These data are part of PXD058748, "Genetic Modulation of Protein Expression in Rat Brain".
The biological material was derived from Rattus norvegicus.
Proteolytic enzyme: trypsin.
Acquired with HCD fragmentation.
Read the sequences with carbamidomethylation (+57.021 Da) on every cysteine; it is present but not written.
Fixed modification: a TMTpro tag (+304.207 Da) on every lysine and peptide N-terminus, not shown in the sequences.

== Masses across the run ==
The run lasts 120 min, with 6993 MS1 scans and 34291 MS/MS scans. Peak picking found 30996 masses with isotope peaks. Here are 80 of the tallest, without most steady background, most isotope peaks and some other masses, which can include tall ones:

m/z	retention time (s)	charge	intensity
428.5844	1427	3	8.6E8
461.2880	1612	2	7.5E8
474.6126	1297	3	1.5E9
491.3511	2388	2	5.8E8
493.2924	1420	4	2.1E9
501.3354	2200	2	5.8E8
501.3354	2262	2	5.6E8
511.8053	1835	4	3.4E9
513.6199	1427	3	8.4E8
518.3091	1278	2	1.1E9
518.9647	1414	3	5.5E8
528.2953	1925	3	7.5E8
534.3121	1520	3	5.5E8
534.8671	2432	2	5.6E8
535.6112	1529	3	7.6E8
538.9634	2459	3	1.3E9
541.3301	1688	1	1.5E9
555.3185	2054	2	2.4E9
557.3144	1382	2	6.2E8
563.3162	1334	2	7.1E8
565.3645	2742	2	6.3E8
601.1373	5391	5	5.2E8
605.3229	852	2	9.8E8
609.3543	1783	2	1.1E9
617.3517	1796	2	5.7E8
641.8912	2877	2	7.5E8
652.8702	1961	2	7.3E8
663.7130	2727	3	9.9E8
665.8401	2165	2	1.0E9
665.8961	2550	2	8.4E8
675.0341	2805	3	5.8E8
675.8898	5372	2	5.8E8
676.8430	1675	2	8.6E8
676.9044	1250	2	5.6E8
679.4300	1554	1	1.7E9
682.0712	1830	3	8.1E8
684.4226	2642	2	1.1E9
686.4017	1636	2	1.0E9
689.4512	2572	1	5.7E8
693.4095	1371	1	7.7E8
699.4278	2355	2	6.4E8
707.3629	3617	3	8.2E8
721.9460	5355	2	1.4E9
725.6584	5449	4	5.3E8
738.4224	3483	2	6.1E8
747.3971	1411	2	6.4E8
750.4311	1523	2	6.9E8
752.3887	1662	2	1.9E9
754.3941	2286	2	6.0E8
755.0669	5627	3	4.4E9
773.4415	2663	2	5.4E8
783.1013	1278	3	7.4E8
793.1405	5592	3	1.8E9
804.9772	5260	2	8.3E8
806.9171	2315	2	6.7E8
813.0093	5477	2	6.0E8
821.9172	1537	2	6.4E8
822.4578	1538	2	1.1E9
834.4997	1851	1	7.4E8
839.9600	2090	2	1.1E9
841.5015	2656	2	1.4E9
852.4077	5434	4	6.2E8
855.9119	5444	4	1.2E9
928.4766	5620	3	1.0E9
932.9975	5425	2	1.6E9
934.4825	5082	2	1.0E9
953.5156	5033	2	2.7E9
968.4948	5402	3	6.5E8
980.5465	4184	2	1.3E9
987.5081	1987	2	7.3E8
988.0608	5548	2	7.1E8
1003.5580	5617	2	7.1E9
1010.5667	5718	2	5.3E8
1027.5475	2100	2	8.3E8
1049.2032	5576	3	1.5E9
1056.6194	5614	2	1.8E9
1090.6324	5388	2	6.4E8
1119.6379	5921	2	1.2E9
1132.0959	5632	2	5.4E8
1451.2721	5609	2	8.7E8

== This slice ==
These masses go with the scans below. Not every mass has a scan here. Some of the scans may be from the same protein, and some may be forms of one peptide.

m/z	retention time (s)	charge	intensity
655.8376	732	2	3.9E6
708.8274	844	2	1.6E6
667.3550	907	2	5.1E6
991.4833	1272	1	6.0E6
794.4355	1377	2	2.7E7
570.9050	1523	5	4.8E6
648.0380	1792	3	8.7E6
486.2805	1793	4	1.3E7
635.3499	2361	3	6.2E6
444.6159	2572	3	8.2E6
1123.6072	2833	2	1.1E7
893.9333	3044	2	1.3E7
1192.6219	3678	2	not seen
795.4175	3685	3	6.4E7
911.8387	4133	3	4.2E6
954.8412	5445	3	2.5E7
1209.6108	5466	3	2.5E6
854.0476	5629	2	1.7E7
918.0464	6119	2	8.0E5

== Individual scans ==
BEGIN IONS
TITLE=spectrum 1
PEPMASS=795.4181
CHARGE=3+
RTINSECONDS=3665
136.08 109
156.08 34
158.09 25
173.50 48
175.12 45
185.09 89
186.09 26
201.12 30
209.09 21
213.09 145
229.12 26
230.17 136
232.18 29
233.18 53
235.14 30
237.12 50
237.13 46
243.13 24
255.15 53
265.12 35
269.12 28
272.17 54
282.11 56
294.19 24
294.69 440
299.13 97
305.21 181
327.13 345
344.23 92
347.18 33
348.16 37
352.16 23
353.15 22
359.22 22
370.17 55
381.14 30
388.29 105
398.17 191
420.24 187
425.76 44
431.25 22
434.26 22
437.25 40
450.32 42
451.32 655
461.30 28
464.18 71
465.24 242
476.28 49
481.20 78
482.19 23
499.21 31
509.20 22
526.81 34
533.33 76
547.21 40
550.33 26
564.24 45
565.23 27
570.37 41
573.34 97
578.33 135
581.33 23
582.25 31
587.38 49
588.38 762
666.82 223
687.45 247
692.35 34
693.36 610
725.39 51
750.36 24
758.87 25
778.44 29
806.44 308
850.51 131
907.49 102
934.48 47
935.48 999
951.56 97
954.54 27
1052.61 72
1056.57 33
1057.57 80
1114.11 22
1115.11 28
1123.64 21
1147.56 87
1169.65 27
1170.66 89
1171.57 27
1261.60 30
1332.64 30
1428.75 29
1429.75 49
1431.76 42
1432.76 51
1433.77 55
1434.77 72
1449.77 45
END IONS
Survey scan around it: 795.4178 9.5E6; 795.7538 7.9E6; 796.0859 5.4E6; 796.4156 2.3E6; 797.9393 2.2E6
What it could be:
1) CIDLEPDNATTYVHK (99%)
From: Mitochondrial import receptor subunit TOM70 (Tomm70, Q75Q39)
Annotation: 136.08 [immonium Y], 158.09 [internal NA-CO], 185.09 [internal PD-CO], 186.09 [internal NA], 201.12 [internal ID-CO], 213.09 [internal PD], 229.12 [internal ID], 237.12 [internal TY-CO], 237.13 [internal VH], 243.13 [internal LE], 265.12 [internal TY], 294.69 [y2 2+], 305.21 [cleaved tag], 327.13 [internal PDN], 344.23 [y3 2+], 398.17 [internal PDNA], 425.76 [y4 2+], 437.25 [a1], 451.32 [y1], 465.24 [b1], 476.28 [y5 2+], 499.21 [internal PDNAT], 526.81 [y6 2+], 550.33 [a2], 570.37 [y2-H2O], 578.33 [b2], 588.38 [y2], 687.45 [y3], 693.36 [b3], 725.39 [y10 2+], 778.44 [a4], 806.44 [b4], 850.51 [y4], 907.49 [a5], 935.48 [b5], 951.56 [y5], 1052.61 [y6], 1123.64 [y7], 1147.56 [b7], 1261.60 [b8], 1332.64 [b9], 1431.76 [y10-H2O], 1432.76 [y10-H2O isotope], 1433.77 [y10-H2O 2nd isotope], 1434.77 [y10-H2O 3rd isotope], 1449.77 [y10]

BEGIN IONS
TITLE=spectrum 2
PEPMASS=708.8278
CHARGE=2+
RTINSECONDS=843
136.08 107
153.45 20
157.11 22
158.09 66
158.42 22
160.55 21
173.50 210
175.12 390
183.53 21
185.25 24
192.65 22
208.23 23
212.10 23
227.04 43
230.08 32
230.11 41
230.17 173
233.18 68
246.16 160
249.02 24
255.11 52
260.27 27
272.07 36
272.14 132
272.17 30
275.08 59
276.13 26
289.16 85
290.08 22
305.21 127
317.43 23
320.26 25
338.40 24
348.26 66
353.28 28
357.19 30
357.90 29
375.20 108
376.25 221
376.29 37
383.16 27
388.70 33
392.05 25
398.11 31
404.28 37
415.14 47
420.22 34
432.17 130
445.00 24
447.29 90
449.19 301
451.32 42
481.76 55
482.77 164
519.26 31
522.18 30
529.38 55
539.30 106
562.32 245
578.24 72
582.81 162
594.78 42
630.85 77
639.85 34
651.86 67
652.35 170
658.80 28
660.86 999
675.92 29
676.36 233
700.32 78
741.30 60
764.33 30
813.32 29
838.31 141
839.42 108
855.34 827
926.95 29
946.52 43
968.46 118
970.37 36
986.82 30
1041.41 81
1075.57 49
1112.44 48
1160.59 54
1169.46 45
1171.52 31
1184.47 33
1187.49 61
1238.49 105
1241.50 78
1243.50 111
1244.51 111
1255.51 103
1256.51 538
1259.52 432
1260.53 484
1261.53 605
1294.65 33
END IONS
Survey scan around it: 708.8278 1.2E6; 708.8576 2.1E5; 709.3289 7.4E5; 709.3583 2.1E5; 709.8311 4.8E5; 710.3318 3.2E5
What it could be:
1) AADNYECNR (99%)
From: Ly6/PLAUR domain-containing protein 6 (Lypd6, D3ZTT2)
Annotation: 136.08 [immonium Y], 157.11 [y1-H2O], 158.09 [y1-NH3], 175.12 [y1], 272.14 [y2-NH3], 289.16 [y2], 305.21 [cleaved tag], 348.26 [a1], 376.25 [b1], 432.17 [y3-NH3], 447.29 [b2], 449.19 [y3], 522.18 [internal DNYE], 562.32 [b3], 578.24 [y4], 676.36 [b4], 700.32 [precursor-NH3 2+], 741.30 [y5], 838.31 [y6-NH3], 839.42 [b5], 855.34 [y6], 968.46 [b6], 970.37 [y7], 1041.41 [y8]

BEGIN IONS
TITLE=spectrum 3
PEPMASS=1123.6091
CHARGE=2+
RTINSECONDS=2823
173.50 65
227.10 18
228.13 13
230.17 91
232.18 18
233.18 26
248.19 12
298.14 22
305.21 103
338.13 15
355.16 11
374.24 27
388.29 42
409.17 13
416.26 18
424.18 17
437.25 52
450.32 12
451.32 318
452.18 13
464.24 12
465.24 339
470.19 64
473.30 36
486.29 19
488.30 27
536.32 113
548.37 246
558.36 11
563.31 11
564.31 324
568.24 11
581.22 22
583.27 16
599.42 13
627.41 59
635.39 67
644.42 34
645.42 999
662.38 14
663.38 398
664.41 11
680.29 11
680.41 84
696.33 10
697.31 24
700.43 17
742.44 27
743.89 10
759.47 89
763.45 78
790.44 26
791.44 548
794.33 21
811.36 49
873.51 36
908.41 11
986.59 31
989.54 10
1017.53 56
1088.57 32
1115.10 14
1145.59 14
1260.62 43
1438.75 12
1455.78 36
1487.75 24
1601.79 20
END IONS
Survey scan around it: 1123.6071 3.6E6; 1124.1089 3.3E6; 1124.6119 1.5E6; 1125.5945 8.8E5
What it could be:
1) CVVQPEAGDLNNPPK (99%)
From: Inositol 1,4,5-trisphosphate-gated calcium channel ITPR1 (Itpr1, P29994)
Annotation: 227.10 [internal PE], 228.13 [internal VQ], 298.14 [internal PEA], 305.21 [cleaved tag], 355.16 [internal QPE], 437.25 [a1], 451.32 [y1], 465.24 [b1], 470.19 [internal PEAGD], 536.32 [a2], 548.37 [y2], 564.31 [b2], 583.27 [internal PEAGDL], 627.41 [y3-H2O], 635.39 [a3], 645.42 [y3], 663.38 [b3], 742.44 [y4-NH3], 759.47 [y4], 763.45 [a4], 791.44 [b4], 873.51 [y5], 986.59 [y6], 989.54 [a6], 1017.53 [b6], 1088.57 [b7], 1115.10 [precursor-NH3 2+], 1145.59 [b8], 1260.62 [b9], 1438.75 [y11-NH3], 1455.78 [y11], 1487.75 [b11], 1601.79 [b12]

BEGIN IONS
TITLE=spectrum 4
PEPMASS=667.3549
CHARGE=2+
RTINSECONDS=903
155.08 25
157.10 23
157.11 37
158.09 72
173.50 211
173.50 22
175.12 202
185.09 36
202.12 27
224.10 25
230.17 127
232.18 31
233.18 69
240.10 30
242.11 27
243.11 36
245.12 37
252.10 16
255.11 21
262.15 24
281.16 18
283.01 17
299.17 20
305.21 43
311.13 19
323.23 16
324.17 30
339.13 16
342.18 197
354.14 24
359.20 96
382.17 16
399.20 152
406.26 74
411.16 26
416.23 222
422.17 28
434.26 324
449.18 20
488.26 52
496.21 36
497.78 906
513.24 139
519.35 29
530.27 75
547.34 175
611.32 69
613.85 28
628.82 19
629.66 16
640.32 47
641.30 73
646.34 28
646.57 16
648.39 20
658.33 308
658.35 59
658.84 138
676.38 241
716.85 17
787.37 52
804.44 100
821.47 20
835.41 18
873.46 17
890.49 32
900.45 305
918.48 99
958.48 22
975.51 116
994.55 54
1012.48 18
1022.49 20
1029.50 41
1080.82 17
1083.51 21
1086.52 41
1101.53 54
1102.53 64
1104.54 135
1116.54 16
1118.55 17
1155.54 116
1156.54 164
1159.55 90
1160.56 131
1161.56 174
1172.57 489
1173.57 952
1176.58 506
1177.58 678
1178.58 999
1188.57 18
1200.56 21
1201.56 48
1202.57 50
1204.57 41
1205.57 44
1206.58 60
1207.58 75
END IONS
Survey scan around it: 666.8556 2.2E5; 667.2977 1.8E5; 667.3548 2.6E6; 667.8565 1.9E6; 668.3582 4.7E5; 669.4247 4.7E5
What it could be:
1) EIEQNGPSR (99%)
From: Transmembrane and coiled-coil domain family 2 (Tmcc2, D3ZE26)
Annotation: 157.11 [y1-H2O], 158.09 [y1-NH3], 175.12 [y1], 224.10 [internal GPS-H2O], 242.11 [internal GPS], 245.12 [y2-NH3], 262.15 [y2], 305.21 [cleaved tag], 342.18 [y3-NH3], 359.20 [y3], 399.20 [y4-NH3], 406.26 [a1], 416.23 [y4], 434.26 [b1], 513.24 [y5-NH3], 519.35 [a2], 530.27 [y5], 547.34 [b2], 640.32 [y6-H2O], 641.30 [y6-NH3], 648.39 [a3], 658.33 [y6], 658.35 [precursor-H2O 2+], 658.84 [precursor-NH3 2+], 676.38 [b3], 787.37 [y7], 804.44 [b4], 890.49 [a5], 900.45 [y8], 918.48 [b5], 958.48 [b6-NH3], 975.51 [b6]

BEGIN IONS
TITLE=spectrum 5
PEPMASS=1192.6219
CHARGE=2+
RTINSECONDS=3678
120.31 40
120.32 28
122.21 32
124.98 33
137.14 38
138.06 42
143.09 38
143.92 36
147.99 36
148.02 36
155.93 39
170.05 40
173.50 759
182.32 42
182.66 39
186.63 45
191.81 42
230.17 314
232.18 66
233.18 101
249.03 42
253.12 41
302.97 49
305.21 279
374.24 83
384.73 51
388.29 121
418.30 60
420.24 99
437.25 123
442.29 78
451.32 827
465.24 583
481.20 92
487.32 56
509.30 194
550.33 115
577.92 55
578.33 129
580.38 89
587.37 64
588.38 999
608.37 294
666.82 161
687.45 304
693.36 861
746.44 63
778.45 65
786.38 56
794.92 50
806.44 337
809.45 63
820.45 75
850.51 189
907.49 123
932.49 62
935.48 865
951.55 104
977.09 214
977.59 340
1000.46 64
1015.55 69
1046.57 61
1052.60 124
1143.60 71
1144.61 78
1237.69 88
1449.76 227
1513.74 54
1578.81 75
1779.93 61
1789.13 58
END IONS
Same neutral mass as scan 1, at another charge and at about the same time. Recurring here: that scan's b5, y1, y2, y3, y4, y5, y6 and y10.
What it could be:
1) CIDLEPDNATTYVHK (99%)
From: Mitochondrial import receptor subunit TOM70 (Tomm70, Q75Q39)
Annotation: 305.21 [cleaved tag], 437.25 [a1], 451.32 [y1], 465.24 [b1], 550.33 [a2], 578.33 [b2], 588.38 [y2], 687.45 [y3], 693.36 [b3], 778.45 [a4], 806.44 [b4], 850.51 [y4], 907.49 [a5], 935.48 [b5], 951.55 [y5], 1052.60 [y6], 1237.69 [y8], 1449.76 [y10], 1578.81 [y11]

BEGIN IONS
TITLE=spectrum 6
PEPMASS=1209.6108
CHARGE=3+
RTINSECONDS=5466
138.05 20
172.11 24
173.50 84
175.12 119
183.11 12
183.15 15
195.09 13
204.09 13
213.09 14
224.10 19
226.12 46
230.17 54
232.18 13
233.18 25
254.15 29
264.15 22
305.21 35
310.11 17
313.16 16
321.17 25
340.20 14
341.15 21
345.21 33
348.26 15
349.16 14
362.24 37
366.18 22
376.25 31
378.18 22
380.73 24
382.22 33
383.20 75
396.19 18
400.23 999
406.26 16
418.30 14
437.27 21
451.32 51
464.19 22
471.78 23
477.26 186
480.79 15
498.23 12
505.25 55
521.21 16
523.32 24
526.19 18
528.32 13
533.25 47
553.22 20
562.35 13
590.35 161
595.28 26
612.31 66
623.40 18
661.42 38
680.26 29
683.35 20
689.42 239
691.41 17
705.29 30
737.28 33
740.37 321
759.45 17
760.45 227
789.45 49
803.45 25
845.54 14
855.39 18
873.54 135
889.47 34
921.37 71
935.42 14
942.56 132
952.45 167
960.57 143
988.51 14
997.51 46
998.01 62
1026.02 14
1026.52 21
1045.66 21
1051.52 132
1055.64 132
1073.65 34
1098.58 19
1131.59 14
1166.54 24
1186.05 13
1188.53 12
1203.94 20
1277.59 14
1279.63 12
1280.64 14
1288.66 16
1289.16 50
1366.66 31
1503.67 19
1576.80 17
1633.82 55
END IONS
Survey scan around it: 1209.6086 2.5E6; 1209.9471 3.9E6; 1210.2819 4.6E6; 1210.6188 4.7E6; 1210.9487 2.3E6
What it could be:
1) GDLVALSLPSGPGHGDTDGPISLDVPDGAPDPQR (99%)
From: Transmembrane and coiled-coil domain family 2 (Tmcc2, D3ZE26)
Annotation: 175.12 [y1], 195.09 [internal GH], 213.09 [internal PD], 226.12 [internal PQ], 305.21 [cleaved tag], 310.11 [internal HGD], 341.15 [internal DPQ], 349.16 [internal GPGH], 362.24 [b1], 382.22 [y3-H2O], 383.20 [y3-NH3], 396.19 [internal PSGPG], 400.23 [y3], 464.19 [internal PGHGD], 477.26 [b2], 498.23 [y4-NH3], 533.25 [internal PSGPGH], 553.22 [internal PDGAPD], 562.35 [a3], 590.35 [b3], 595.28 [y5-NH3], 612.31 [y5], 661.42 [a4], 683.35 [y6], 689.42 [b4], 740.37 [y7], 760.45 [b5], 803.45 [b14 2+], 845.54 [a6], 855.39 [y8], 873.54 [b6], 889.47 [b16 2+], 935.42 [y9-NH3], 942.56 [b7-H2O], 952.45 [y9], 960.57 [b7], 988.51 [b18-H2O 2+], 997.51 [b18 2+], 998.01 [b18 2+ isotope], 1026.02 [b19 2+], 1026.52 [b19 2+ isotope], 1045.66 [a8], 1051.52 [y10], 1055.64 [b8-H2O], 1073.65 [b8], 1166.54 [y11], 1203.94 [precursor-NH3 3+], 1277.59 [y26 2+], 1279.63 [y12], 1280.64 [y12 isotope], 1288.66 [b24 2+], 1366.66 [y13], 1576.80 [y15], 1633.82 [y16]

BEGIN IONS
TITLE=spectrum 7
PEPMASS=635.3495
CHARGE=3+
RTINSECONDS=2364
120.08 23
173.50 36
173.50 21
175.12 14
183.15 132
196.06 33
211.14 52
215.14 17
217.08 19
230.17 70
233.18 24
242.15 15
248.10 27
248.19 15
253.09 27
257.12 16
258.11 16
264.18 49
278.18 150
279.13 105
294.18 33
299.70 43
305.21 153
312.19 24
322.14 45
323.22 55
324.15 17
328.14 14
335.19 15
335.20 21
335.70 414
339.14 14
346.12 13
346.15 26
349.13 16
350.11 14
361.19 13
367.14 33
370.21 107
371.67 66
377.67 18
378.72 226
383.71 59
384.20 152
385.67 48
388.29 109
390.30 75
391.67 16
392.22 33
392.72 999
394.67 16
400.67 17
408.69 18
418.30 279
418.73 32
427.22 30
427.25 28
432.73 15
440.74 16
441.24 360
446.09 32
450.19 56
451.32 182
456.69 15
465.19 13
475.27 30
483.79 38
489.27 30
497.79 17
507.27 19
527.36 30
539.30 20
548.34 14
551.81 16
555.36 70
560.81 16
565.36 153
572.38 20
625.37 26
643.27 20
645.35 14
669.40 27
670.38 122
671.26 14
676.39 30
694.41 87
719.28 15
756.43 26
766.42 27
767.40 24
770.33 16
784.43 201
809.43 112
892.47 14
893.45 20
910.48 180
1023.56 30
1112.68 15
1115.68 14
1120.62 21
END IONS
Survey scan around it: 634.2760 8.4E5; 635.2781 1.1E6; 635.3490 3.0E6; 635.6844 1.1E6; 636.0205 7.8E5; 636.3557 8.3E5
What it could be:
1) LHDNPLTDENK (99%)
From: N(alpha)-acetyltransferase 15, NatA auxiliary subunit (Naa15, D3ZD89)
Annotation: 183.15 [internal PL-CO], 211.14 [internal PL], 215.14 [internal LT], 217.08 [internal TD], 253.09 [internal HD], 278.18 [b2 2+], 294.18 [internal PLT-H2O], 305.21 [cleaved tag], 312.19 [internal PLT], 335.70 [b3 2+], 346.12 [internal TDE], 367.14 [internal HDN], 383.71 [b4-H2O 2+], 384.20 [b4-NH3 2+], 390.30 [a1], 392.72 [b4 2+], 418.30 [b1], 427.22 [internal PLTD], 432.73 [b5-NH3 2+], 441.24 [b5 2+], 451.32 [y1], 489.27 [b6-NH3 2+], 497.79 [b6 2+], 527.36 [a2], 539.30 [b7-H2O 2+], 548.34 [y2-NH3], 551.81 [y7-H2O 2+], 555.36 [b2], 560.81 [y7 2+], 565.36 [y2], 670.38 [b3], 676.39 [y3-H2O], 694.41 [y3], 756.43 [a4], 766.42 [b4-H2O], 767.40 [b4-NH3], 784.43 [b4], 809.43 [y4], 892.47 [y5-H2O], 893.45 [y5-NH3], 910.48 [y5], 1023.56 [y6], 1120.62 [y7]

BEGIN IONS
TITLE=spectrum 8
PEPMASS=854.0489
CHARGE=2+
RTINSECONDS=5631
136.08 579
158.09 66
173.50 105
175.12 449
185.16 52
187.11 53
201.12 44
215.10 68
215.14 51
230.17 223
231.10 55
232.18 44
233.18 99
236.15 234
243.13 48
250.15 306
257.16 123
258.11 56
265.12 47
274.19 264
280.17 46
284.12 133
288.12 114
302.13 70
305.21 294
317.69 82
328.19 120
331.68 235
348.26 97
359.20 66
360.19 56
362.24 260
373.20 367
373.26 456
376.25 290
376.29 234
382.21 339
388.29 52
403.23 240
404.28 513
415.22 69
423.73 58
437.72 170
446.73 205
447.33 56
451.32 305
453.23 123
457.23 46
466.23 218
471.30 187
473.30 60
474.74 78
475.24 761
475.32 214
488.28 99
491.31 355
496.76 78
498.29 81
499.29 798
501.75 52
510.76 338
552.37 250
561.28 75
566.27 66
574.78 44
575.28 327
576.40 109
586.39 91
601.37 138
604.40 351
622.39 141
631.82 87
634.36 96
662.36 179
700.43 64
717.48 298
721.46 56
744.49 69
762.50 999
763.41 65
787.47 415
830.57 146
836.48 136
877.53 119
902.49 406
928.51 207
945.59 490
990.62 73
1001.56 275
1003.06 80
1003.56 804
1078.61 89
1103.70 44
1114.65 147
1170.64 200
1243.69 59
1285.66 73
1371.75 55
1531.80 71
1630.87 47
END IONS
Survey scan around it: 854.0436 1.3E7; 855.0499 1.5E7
What it could be:
1) VSIILDPLTK (99%)
From: NADH-ubiquinone oxidoreductase chain 4 (Mt-nd4, P05508)
Annotation: 305.21 [cleaved tag], 376.29 [a1], 404.28 [b1], 451.32 [y1], 473.30 [b2-H2O], 491.31 [b2], 552.37 [y2], 576.40 [a3], 586.39 [b3-H2O], 604.40 [b3], 717.48 [b4], 744.49 [y4-H2O], 762.50 [y4], 830.57 [b5], 877.53 [y5], 945.59 [b6], 990.62 [y6], 1103.70 [y7]

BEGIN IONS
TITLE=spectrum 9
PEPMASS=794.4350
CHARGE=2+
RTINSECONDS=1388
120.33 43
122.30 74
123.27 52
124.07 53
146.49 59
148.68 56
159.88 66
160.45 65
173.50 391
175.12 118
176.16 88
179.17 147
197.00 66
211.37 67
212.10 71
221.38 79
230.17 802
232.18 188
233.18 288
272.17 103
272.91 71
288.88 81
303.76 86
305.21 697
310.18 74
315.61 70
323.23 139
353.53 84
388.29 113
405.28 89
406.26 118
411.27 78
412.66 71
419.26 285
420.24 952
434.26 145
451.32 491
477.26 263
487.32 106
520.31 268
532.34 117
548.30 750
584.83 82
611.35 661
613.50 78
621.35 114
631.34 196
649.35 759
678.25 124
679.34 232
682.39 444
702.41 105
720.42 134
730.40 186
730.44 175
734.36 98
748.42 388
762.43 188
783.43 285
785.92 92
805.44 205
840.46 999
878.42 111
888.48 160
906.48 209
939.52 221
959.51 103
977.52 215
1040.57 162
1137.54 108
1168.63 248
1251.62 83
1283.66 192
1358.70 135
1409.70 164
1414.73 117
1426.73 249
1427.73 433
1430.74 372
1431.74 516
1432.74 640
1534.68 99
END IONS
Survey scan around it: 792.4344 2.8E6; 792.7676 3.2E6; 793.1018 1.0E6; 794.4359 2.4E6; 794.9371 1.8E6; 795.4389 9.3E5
What it could be:
1) DGATVGTACK (99%)
From: Coronin-7 (Coro7, O35828)
Annotation: 305.21 [cleaved tag], 420.24 [b1], 451.32 [y1], 477.26 [b2], 520.31 [a3], 548.30 [b3], 611.35 [y2], 621.35 [a4], 631.34 [b4-H2O], 649.35 [b4], 682.39 [y3], 720.42 [a5], 730.40 [b5-H2O], 748.42 [b5], 783.43 [y4], 785.92 [precursor-NH3 2+], 805.44 [b6], 840.46 [y5], 888.48 [b7-H2O], 906.48 [b7], 939.52 [y6], 959.51 [b8-H2O], 977.52 [b8], 1040.57 [y7], 1137.54 [b9], 1168.63 [y9]

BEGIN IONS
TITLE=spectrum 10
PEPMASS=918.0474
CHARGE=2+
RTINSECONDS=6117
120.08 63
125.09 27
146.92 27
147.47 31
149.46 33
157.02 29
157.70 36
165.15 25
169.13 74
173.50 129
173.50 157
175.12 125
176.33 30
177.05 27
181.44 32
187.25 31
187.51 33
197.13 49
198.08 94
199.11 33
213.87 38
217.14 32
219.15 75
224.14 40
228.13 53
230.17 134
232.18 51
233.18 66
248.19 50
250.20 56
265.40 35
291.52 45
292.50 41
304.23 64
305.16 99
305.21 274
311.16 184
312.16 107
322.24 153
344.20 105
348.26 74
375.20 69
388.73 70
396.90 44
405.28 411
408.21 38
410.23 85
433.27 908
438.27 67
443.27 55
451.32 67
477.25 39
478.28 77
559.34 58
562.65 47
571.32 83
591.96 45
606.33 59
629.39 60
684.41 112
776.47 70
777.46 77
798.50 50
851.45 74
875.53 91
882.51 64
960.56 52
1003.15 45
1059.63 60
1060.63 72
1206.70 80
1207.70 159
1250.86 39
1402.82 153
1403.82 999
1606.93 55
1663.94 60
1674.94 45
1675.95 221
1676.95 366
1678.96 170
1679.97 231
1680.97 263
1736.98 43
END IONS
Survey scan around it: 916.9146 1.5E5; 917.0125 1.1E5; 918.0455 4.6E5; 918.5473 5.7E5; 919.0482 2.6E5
What it could be:
1) QPVFVQLLQGVFR (99%)
From: Inositol 1,4,5-trisphosphate-gated calcium channel ITPR1 (Itpr1, P29994)
Annotation: 120.08 [immonium F], 175.12 [y1], 305.16 [y2-NH3], 305.21 [cleaved tag], 344.20 [internal PVF], 375.20 [internal FVQ], 405.28 [a1], 433.27 [b1], 443.27 [internal PVFV], 478.28 [y4], 571.32 [internal PVFVQ], 606.33 [y5], 629.39 [b3], 684.41 [internal PVFVQL], 776.47 [b4], 875.53 [b5], 960.56 [y8], 1059.63 [y9], 1060.63 [y9 isotope], 1206.70 [y10], 1402.82 [y12]

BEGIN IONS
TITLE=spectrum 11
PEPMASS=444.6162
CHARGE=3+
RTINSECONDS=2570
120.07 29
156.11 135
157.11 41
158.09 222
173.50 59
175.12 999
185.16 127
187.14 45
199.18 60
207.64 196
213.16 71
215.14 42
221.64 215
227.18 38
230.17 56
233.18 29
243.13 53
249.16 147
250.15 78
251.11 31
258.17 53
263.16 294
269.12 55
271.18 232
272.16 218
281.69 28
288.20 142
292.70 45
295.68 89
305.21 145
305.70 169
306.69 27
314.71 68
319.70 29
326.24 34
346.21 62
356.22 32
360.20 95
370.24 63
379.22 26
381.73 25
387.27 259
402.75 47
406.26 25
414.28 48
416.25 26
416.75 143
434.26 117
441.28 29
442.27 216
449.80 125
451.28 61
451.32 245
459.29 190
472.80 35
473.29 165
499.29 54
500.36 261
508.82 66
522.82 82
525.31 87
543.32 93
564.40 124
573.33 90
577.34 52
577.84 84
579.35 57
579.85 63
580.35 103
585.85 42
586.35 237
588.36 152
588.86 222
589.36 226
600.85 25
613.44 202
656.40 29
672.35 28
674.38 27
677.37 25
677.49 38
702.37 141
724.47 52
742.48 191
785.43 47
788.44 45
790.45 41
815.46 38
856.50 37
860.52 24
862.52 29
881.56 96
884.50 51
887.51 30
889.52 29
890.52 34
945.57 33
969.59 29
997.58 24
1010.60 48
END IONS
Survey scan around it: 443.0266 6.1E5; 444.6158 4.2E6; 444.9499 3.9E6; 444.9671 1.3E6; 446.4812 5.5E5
What it could be:
1) ERELIVLR (99%)
From: Ankyrin-3 (Ank3, O70511)
Annotation: 157.11 [y1-H2O], 158.09 [y1-NH3], 175.12 [y1], 271.18 [y2-NH3], 288.20 [y2], 295.68 [b2 2+], 305.21 [cleaved tag], 326.24 [internal LIV], 356.22 [internal ELI], 360.20 [b3 2+], 370.24 [y3-NH3], 387.27 [y3], 406.26 [a1], 416.75 [b4 2+], 434.26 [b1], 441.28 [y7-NH3 2+], 449.80 [y7 2+], 473.29 [b5 2+], 500.36 [y4], 522.82 [b6 2+], 573.33 [b2-NH3], 613.44 [y5], 702.37 [b3-NH3], 724.47 [y6-H2O], 742.48 [y6], 815.46 [b4-NH3], 881.56 [y7-NH3], 945.57 [b5]

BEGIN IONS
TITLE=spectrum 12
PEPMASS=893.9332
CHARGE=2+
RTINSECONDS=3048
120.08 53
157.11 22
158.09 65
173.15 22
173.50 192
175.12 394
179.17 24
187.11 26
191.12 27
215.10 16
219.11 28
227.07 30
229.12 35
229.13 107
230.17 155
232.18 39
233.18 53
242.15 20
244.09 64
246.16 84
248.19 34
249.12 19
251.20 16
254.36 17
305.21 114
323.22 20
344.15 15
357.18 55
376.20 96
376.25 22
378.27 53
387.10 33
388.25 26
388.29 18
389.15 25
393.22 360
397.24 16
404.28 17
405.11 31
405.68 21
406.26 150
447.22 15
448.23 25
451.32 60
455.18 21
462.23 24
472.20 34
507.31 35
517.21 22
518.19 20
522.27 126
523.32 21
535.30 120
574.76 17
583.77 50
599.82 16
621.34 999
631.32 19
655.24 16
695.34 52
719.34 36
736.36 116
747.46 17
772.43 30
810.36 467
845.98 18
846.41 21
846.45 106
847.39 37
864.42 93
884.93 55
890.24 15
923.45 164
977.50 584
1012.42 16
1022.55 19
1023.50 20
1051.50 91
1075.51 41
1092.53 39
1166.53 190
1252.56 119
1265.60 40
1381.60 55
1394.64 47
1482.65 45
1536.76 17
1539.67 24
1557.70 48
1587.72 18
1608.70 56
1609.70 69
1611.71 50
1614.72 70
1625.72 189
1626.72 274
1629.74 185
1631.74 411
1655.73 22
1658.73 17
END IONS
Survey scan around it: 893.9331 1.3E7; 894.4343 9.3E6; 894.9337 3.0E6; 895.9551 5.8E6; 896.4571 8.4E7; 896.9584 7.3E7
What it could be:
1) TECDIQDVEFAR (99%)
From: Coronin-7 (Coro7, O35828)
Annotation: 120.08 [immonium F], 157.11 [y1-H2O], 158.09 [y1-NH3], 175.12 [y1], 187.11 [internal DV-CO], 191.12 [internal FA-CO], 215.10 [internal DV], 219.11 [internal FA], 229.12 [internal DI], 229.13 [y2-NH3], 242.15 [internal IQ], 244.09 [internal QD], 246.16 [y2], 305.21 [cleaved tag], 344.15 [internal DVE], 357.18 [internal DIQ], 376.20 [y3-NH3], 378.27 [a1], 387.10 [internal ECD-H2O], 389.15 [internal CDI], 393.22 [y3], 405.11 [internal ECD], 406.26 [b1], 447.22 [internal VEFA], 472.20 [internal DIQD], 507.31 [a2], 517.21 [internal CDIQ], 518.19 [internal ECDI], 522.27 [y4], 535.30 [b2], 621.34 [y5], 695.34 [b3], 719.34 [y6-NH3], 736.36 [y6], 810.36 [b4], 846.41 [y7-H2O], 847.39 [y7-NH3], 864.42 [y7], 884.93 [precursor-H2O 2+], 923.45 [b5], 977.50 [y8], 1023.50 [a6], 1051.50 [b6], 1075.51 [y9-NH3], 1092.53 [y9], 1166.53 [b7], 1252.56 [y10], 1265.60 [b8], 1381.60 [y11], 1394.64 [b9]

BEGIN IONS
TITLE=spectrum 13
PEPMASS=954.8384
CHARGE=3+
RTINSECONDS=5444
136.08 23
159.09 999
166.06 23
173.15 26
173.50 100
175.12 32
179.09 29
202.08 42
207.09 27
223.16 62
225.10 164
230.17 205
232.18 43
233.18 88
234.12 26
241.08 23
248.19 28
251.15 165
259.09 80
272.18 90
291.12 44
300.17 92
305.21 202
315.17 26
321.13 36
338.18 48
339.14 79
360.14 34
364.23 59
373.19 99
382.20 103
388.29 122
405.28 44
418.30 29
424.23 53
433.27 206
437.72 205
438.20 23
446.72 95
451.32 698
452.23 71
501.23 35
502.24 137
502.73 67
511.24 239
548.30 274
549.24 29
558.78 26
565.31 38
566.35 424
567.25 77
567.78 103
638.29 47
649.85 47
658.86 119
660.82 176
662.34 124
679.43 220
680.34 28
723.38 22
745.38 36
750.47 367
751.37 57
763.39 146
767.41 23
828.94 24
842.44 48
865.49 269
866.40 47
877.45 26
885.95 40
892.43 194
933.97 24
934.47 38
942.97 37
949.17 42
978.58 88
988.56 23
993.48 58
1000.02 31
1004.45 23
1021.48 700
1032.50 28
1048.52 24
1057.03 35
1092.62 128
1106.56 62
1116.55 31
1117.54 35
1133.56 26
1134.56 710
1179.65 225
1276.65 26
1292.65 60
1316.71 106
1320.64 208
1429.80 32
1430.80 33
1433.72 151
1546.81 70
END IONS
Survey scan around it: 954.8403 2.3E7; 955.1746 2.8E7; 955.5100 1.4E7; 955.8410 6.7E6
What it could be:
1) QDNTEELWLLHSNIDAIDK (99%)
From: Myotubularin-related protein 9 (Mtmr9, A6K6G4)
Annotation: 159.09 [immonium W], 202.08 [internal SN], 207.09 [internal HS-H2O], 223.16 [internal LH-CO], 225.10 [internal HS], 241.08 [internal EE-H2O], 251.15 [internal LH], 259.09 [internal EE], 272.18 [internal LW-CO], 300.17 [internal LW], 305.21 [cleaved tag], 315.17 [internal SNI], 321.13 [internal HSN-H2O], 338.18 [internal LHS], 339.14 [internal HSN], 360.14 [internal TEE], 364.23 [internal LLH], 405.28 [a1], 433.27 [b1], 451.32 [y1], 452.23 [internal LHSN], 548.30 [b2], 566.35 [y2], 649.85 [y9-H2O 2+], 658.86 [y9 2+], 662.34 [b3], 679.43 [y3], 745.38 [b4-H2O], 750.47 [y4], 763.39 [b4], 842.44 [b11 2+], 865.49 [y5], 885.95 [b12 2+], 892.43 [b5], 933.97 [b13-H2O 2+], 934.47 [b13-H2O 2+ isotope], 942.97 [b13 2+], 949.17 [precursor-NH3 3+], 978.58 [y6], 993.48 [a6], 1004.45 [b6-NH3], 1021.48 [b6], 1048.52 [b15-NH3 2+], 1057.03 [b15 2+], 1092.62 [y7], 1106.56 [a7], 1116.55 [b7-H2O], 1117.54 [b7-NH3], 1134.56 [b7], 1179.65 [y8], 1292.65 [a8], 1316.71 [y9], 1320.64 [b8], 1429.80 [y10], 1430.80 [y10 isotope], 1433.72 [b9], 1546.81 [b10]

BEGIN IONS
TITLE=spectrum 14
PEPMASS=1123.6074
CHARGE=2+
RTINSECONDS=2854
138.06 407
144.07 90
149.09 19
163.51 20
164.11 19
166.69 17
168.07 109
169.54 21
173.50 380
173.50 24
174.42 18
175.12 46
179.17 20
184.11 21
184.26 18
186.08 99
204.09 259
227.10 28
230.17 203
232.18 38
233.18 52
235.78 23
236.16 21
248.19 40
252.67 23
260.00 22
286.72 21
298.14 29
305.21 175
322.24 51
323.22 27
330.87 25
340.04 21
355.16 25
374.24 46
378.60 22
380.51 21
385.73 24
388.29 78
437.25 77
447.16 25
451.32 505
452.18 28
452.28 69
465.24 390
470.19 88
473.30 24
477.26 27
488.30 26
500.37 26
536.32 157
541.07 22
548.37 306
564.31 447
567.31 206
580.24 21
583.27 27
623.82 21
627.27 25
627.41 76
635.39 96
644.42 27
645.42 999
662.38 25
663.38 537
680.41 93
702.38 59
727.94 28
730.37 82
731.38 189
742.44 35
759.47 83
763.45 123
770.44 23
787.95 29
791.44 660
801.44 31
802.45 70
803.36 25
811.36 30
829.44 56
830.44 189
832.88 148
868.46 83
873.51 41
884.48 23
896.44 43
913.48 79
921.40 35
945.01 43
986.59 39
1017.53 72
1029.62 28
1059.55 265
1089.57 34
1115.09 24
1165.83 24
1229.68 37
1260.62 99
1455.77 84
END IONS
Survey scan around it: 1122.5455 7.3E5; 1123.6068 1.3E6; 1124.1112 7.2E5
Same precursor as scan 3. The peaks in common include that scan's b9, y1, y2, y3, y4, y5, y6 and y11.
What it could be:
1) CVVQPEAGDLNNPPK (99%)
From: Inositol 1,4,5-trisphosphate-gated calcium channel ITPR1 (Itpr1, P29994)
Annotation: 227.10 [internal PE], 298.14 [internal PEA], 305.21 [cleaved tag], 355.16 [internal QPE], 437.25 [a1], 451.32 [y1], 465.24 [b1], 470.19 [internal PEAGD], 536.32 [a2], 548.37 [y2], 564.31 [b2], 583.27 [internal PEAGDL], 627.41 [y3-H2O], 635.39 [a3], 645.42 [y3], 663.38 [b3], 742.44 [y4-NH3], 759.47 [y4], 763.45 [a4], 791.44 [b4], 873.51 [y5], 986.59 [y6], 1017.53 [b6], 1115.09 [precursor-NH3 2+], 1229.68 [y9], 1260.62 [b9], 1455.77 [y11]

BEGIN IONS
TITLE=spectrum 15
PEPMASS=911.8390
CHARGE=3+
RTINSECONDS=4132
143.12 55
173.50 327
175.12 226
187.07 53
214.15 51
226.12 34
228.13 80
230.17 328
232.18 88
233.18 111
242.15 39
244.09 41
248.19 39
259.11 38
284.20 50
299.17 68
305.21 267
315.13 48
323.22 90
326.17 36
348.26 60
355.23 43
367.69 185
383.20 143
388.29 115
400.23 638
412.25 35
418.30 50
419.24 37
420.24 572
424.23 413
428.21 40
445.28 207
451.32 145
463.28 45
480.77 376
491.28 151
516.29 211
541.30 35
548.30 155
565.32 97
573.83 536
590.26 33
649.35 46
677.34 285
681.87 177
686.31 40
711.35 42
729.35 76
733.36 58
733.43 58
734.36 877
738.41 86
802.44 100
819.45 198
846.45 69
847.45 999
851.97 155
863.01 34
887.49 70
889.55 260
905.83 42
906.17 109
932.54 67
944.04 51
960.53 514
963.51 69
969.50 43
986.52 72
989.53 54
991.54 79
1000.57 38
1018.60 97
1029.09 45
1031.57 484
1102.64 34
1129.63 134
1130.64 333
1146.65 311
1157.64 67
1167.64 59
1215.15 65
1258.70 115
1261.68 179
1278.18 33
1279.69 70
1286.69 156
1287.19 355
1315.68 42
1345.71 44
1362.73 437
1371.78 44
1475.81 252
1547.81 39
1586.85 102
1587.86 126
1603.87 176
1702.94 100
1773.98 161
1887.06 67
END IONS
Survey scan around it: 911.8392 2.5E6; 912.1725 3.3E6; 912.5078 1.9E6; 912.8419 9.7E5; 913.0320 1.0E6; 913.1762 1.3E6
What it could be:
1) DAGEGLLAVQITDQEGKPQR (99%)
From: Filamin B (Flnb, A0A0G2JXT8)
Annotation: 175.12 [y1], 187.07 [internal GE], 214.15 [internal QI-CO], 226.12 [internal PQ], 228.13 [internal VQ], 242.15 [internal QI], 244.09 [internal DQ], 284.20 [internal GLL], 299.17 [internal AVQ], 305.21 [cleaved tag], 315.13 [internal QEG], 355.23 [internal GLLA], 383.20 [y3-NH3], 400.23 [y3], 412.25 [internal LAVQ], 420.24 [b1], 445.28 [y5 2+], 463.28 [a2], 491.28 [b2], 548.30 [b3], 565.32 [y7-NH3 2+], 573.83 [y7 2+], 649.35 [a4], 677.34 [b4], 681.87 [y9 2+], 734.36 [b5], 738.41 [y10 2+], 802.44 [y11 2+], 819.45 [a6], 847.45 [b6], 851.97 [y12 2+], 887.49 [y13 2+], 889.55 [y5], 905.83 [precursor-H2O 3+], 906.17 [precursor-NH3 3+], 932.54 [a7], 944.04 [y14 2+], 960.53 [b7], 1000.57 [y15 2+], 1018.60 [y6], 1029.09 [y16 2+], 1031.57 [b8], 1102.64 [a9], 1129.63 [y7-NH3], 1130.64 [b9], 1146.65 [y7], 1157.64 [y19 2+], 1167.64 [b17 2+], 1258.70 [b10], 1261.68 [y8], 1345.71 [y9-NH3], 1362.73 [y9], 1371.78 [b11], 1475.81 [y10], 1586.85 [y11-NH3], 1587.86 [b13], 1603.87 [y11], 1702.94 [y12], 1773.98 [y13], 1887.06 [y14]

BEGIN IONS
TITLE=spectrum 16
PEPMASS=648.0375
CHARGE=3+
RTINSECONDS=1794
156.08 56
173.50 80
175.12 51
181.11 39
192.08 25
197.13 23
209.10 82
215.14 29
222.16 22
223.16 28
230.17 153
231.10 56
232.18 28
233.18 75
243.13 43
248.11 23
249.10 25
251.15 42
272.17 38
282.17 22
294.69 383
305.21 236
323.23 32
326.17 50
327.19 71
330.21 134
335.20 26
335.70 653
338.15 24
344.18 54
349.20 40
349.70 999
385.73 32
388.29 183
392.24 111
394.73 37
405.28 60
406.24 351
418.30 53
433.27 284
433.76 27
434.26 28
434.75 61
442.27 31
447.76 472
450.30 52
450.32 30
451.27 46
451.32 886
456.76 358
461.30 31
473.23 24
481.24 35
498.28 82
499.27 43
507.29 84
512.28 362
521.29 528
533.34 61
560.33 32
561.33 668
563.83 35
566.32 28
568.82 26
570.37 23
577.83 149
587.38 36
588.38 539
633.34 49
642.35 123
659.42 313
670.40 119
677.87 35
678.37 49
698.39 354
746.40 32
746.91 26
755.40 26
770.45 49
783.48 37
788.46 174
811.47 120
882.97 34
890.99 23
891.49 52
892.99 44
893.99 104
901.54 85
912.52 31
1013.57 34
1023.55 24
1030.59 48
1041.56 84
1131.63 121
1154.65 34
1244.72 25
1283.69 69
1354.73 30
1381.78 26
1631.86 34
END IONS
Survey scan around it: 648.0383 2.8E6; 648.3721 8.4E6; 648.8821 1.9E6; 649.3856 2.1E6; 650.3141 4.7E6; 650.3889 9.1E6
What it could be:
1) QQHLTELEAHK (99%)
From: Coronin-7 (Coro7, O35828)
Annotation: 181.11 [internal AH-CO], 197.13 [internal LT-H2O], 209.10 [internal AH], 215.14 [internal LT], 223.16 [internal HL-CO], 231.10 [internal TE], 243.13 [internal EL], 251.15 [internal HL], 294.69 [y2 2+], 305.21 [cleaved tag], 326.17 [internal LTE-H2O], 330.21 [y3 2+], 338.15 [internal EAH], 344.18 [internal LTE], 349.70 [b3 2+], 385.73 [y4-H2O 2+], 394.73 [y4 2+], 405.28 [a1], 406.24 [b4 2+], 433.27 [b1], 442.27 [y5-H2O 2+], 447.76 [b5-H2O 2+], 451.27 [y5 2+], 451.32 [y1], 456.76 [b5 2+], 473.23 [internal TELE], 481.24 [internal HLTE], 512.28 [b6-H2O 2+], 521.29 [b6 2+], 533.34 [a2], 561.33 [b2], 566.32 [y7 2+], 568.82 [b7-H2O 2+], 570.37 [y2-H2O], 577.83 [b7 2+], 588.38 [y2], 633.34 [b8-H2O 2+], 642.35 [b8 2+], 659.42 [y3], 670.40 [a3], 677.87 [b9 2+], 678.37 [b9 2+ isotope], 698.39 [b3], 746.40 [b10 2+], 746.91 [y10-NH3 2+], 770.45 [y4-H2O], 783.48 [a4], 788.46 [y4], 811.47 [b4], 901.54 [y5], 912.52 [b5], 1013.57 [a6], 1023.55 [b6-H2O], 1030.59 [y6], 1041.56 [b6], 1131.63 [y7], 1154.65 [b7], 1244.72 [y8], 1283.69 [b8], 1354.73 [b9], 1381.78 [y9]

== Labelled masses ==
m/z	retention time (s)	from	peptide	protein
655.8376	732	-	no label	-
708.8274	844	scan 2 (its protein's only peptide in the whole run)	AADNYECNR	Lypd6 (rests on one peptide)
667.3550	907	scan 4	EIEQNGPSR	Tmcc2
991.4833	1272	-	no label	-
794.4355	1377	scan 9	DGATVGTACK	Coro7
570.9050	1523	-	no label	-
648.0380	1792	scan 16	QQHLTELEAHK	Coro7
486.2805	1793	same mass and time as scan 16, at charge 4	QQHLTELEAHK	Coro7
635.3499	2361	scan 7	LHDNPLTDENK	Naa15
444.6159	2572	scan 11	ERELIVLR	Ank3
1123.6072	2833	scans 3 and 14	CVVQPEAGDLNNPPK	Itpr1
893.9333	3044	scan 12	TECDIQDVEFAR	Coro7
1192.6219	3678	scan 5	CIDLEPDNATTYVHK	Tomm70
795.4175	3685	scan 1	CIDLEPDNATTYVHK	Tomm70
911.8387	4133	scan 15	DAGEGLLAVQITDQEGKPQR	Flnb
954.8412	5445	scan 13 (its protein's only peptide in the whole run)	QDNTEELWLLHSNIDAIDK	Mtmr9 (rests on one peptide)
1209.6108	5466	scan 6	GDLVALSLPSGPGHGDTDGPISLDVPDGAPDPQR	Tmcc2
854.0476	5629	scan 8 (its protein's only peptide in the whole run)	VSIILDPLTK	Mt-nd4 (rests on one peptide)
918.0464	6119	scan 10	QPVFVQLLQGVFR	Itpr1

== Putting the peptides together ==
- Scans 3, 10 and 14: 2 peptides of Inositol 1,4,5-trisphosphate-gated calcium channel ITPR1 (Itpr1, P29994). These scans cover residues 37-51 and 1506-1518 of its 2750 residues.
- Scans 4 and 6: 2 peptides of Transmembrane and coiled-coil domain family 2 (Tmcc2, D3ZE26). These scans cover residues 248-281 and 360-368 of its 706 residues.
- Scans 9, 12 and 16: 3 peptides of Coronin-7 (Coro7, O35828). These scans cover residues 158-168, 179-188 and 785-796 of its 922 residues.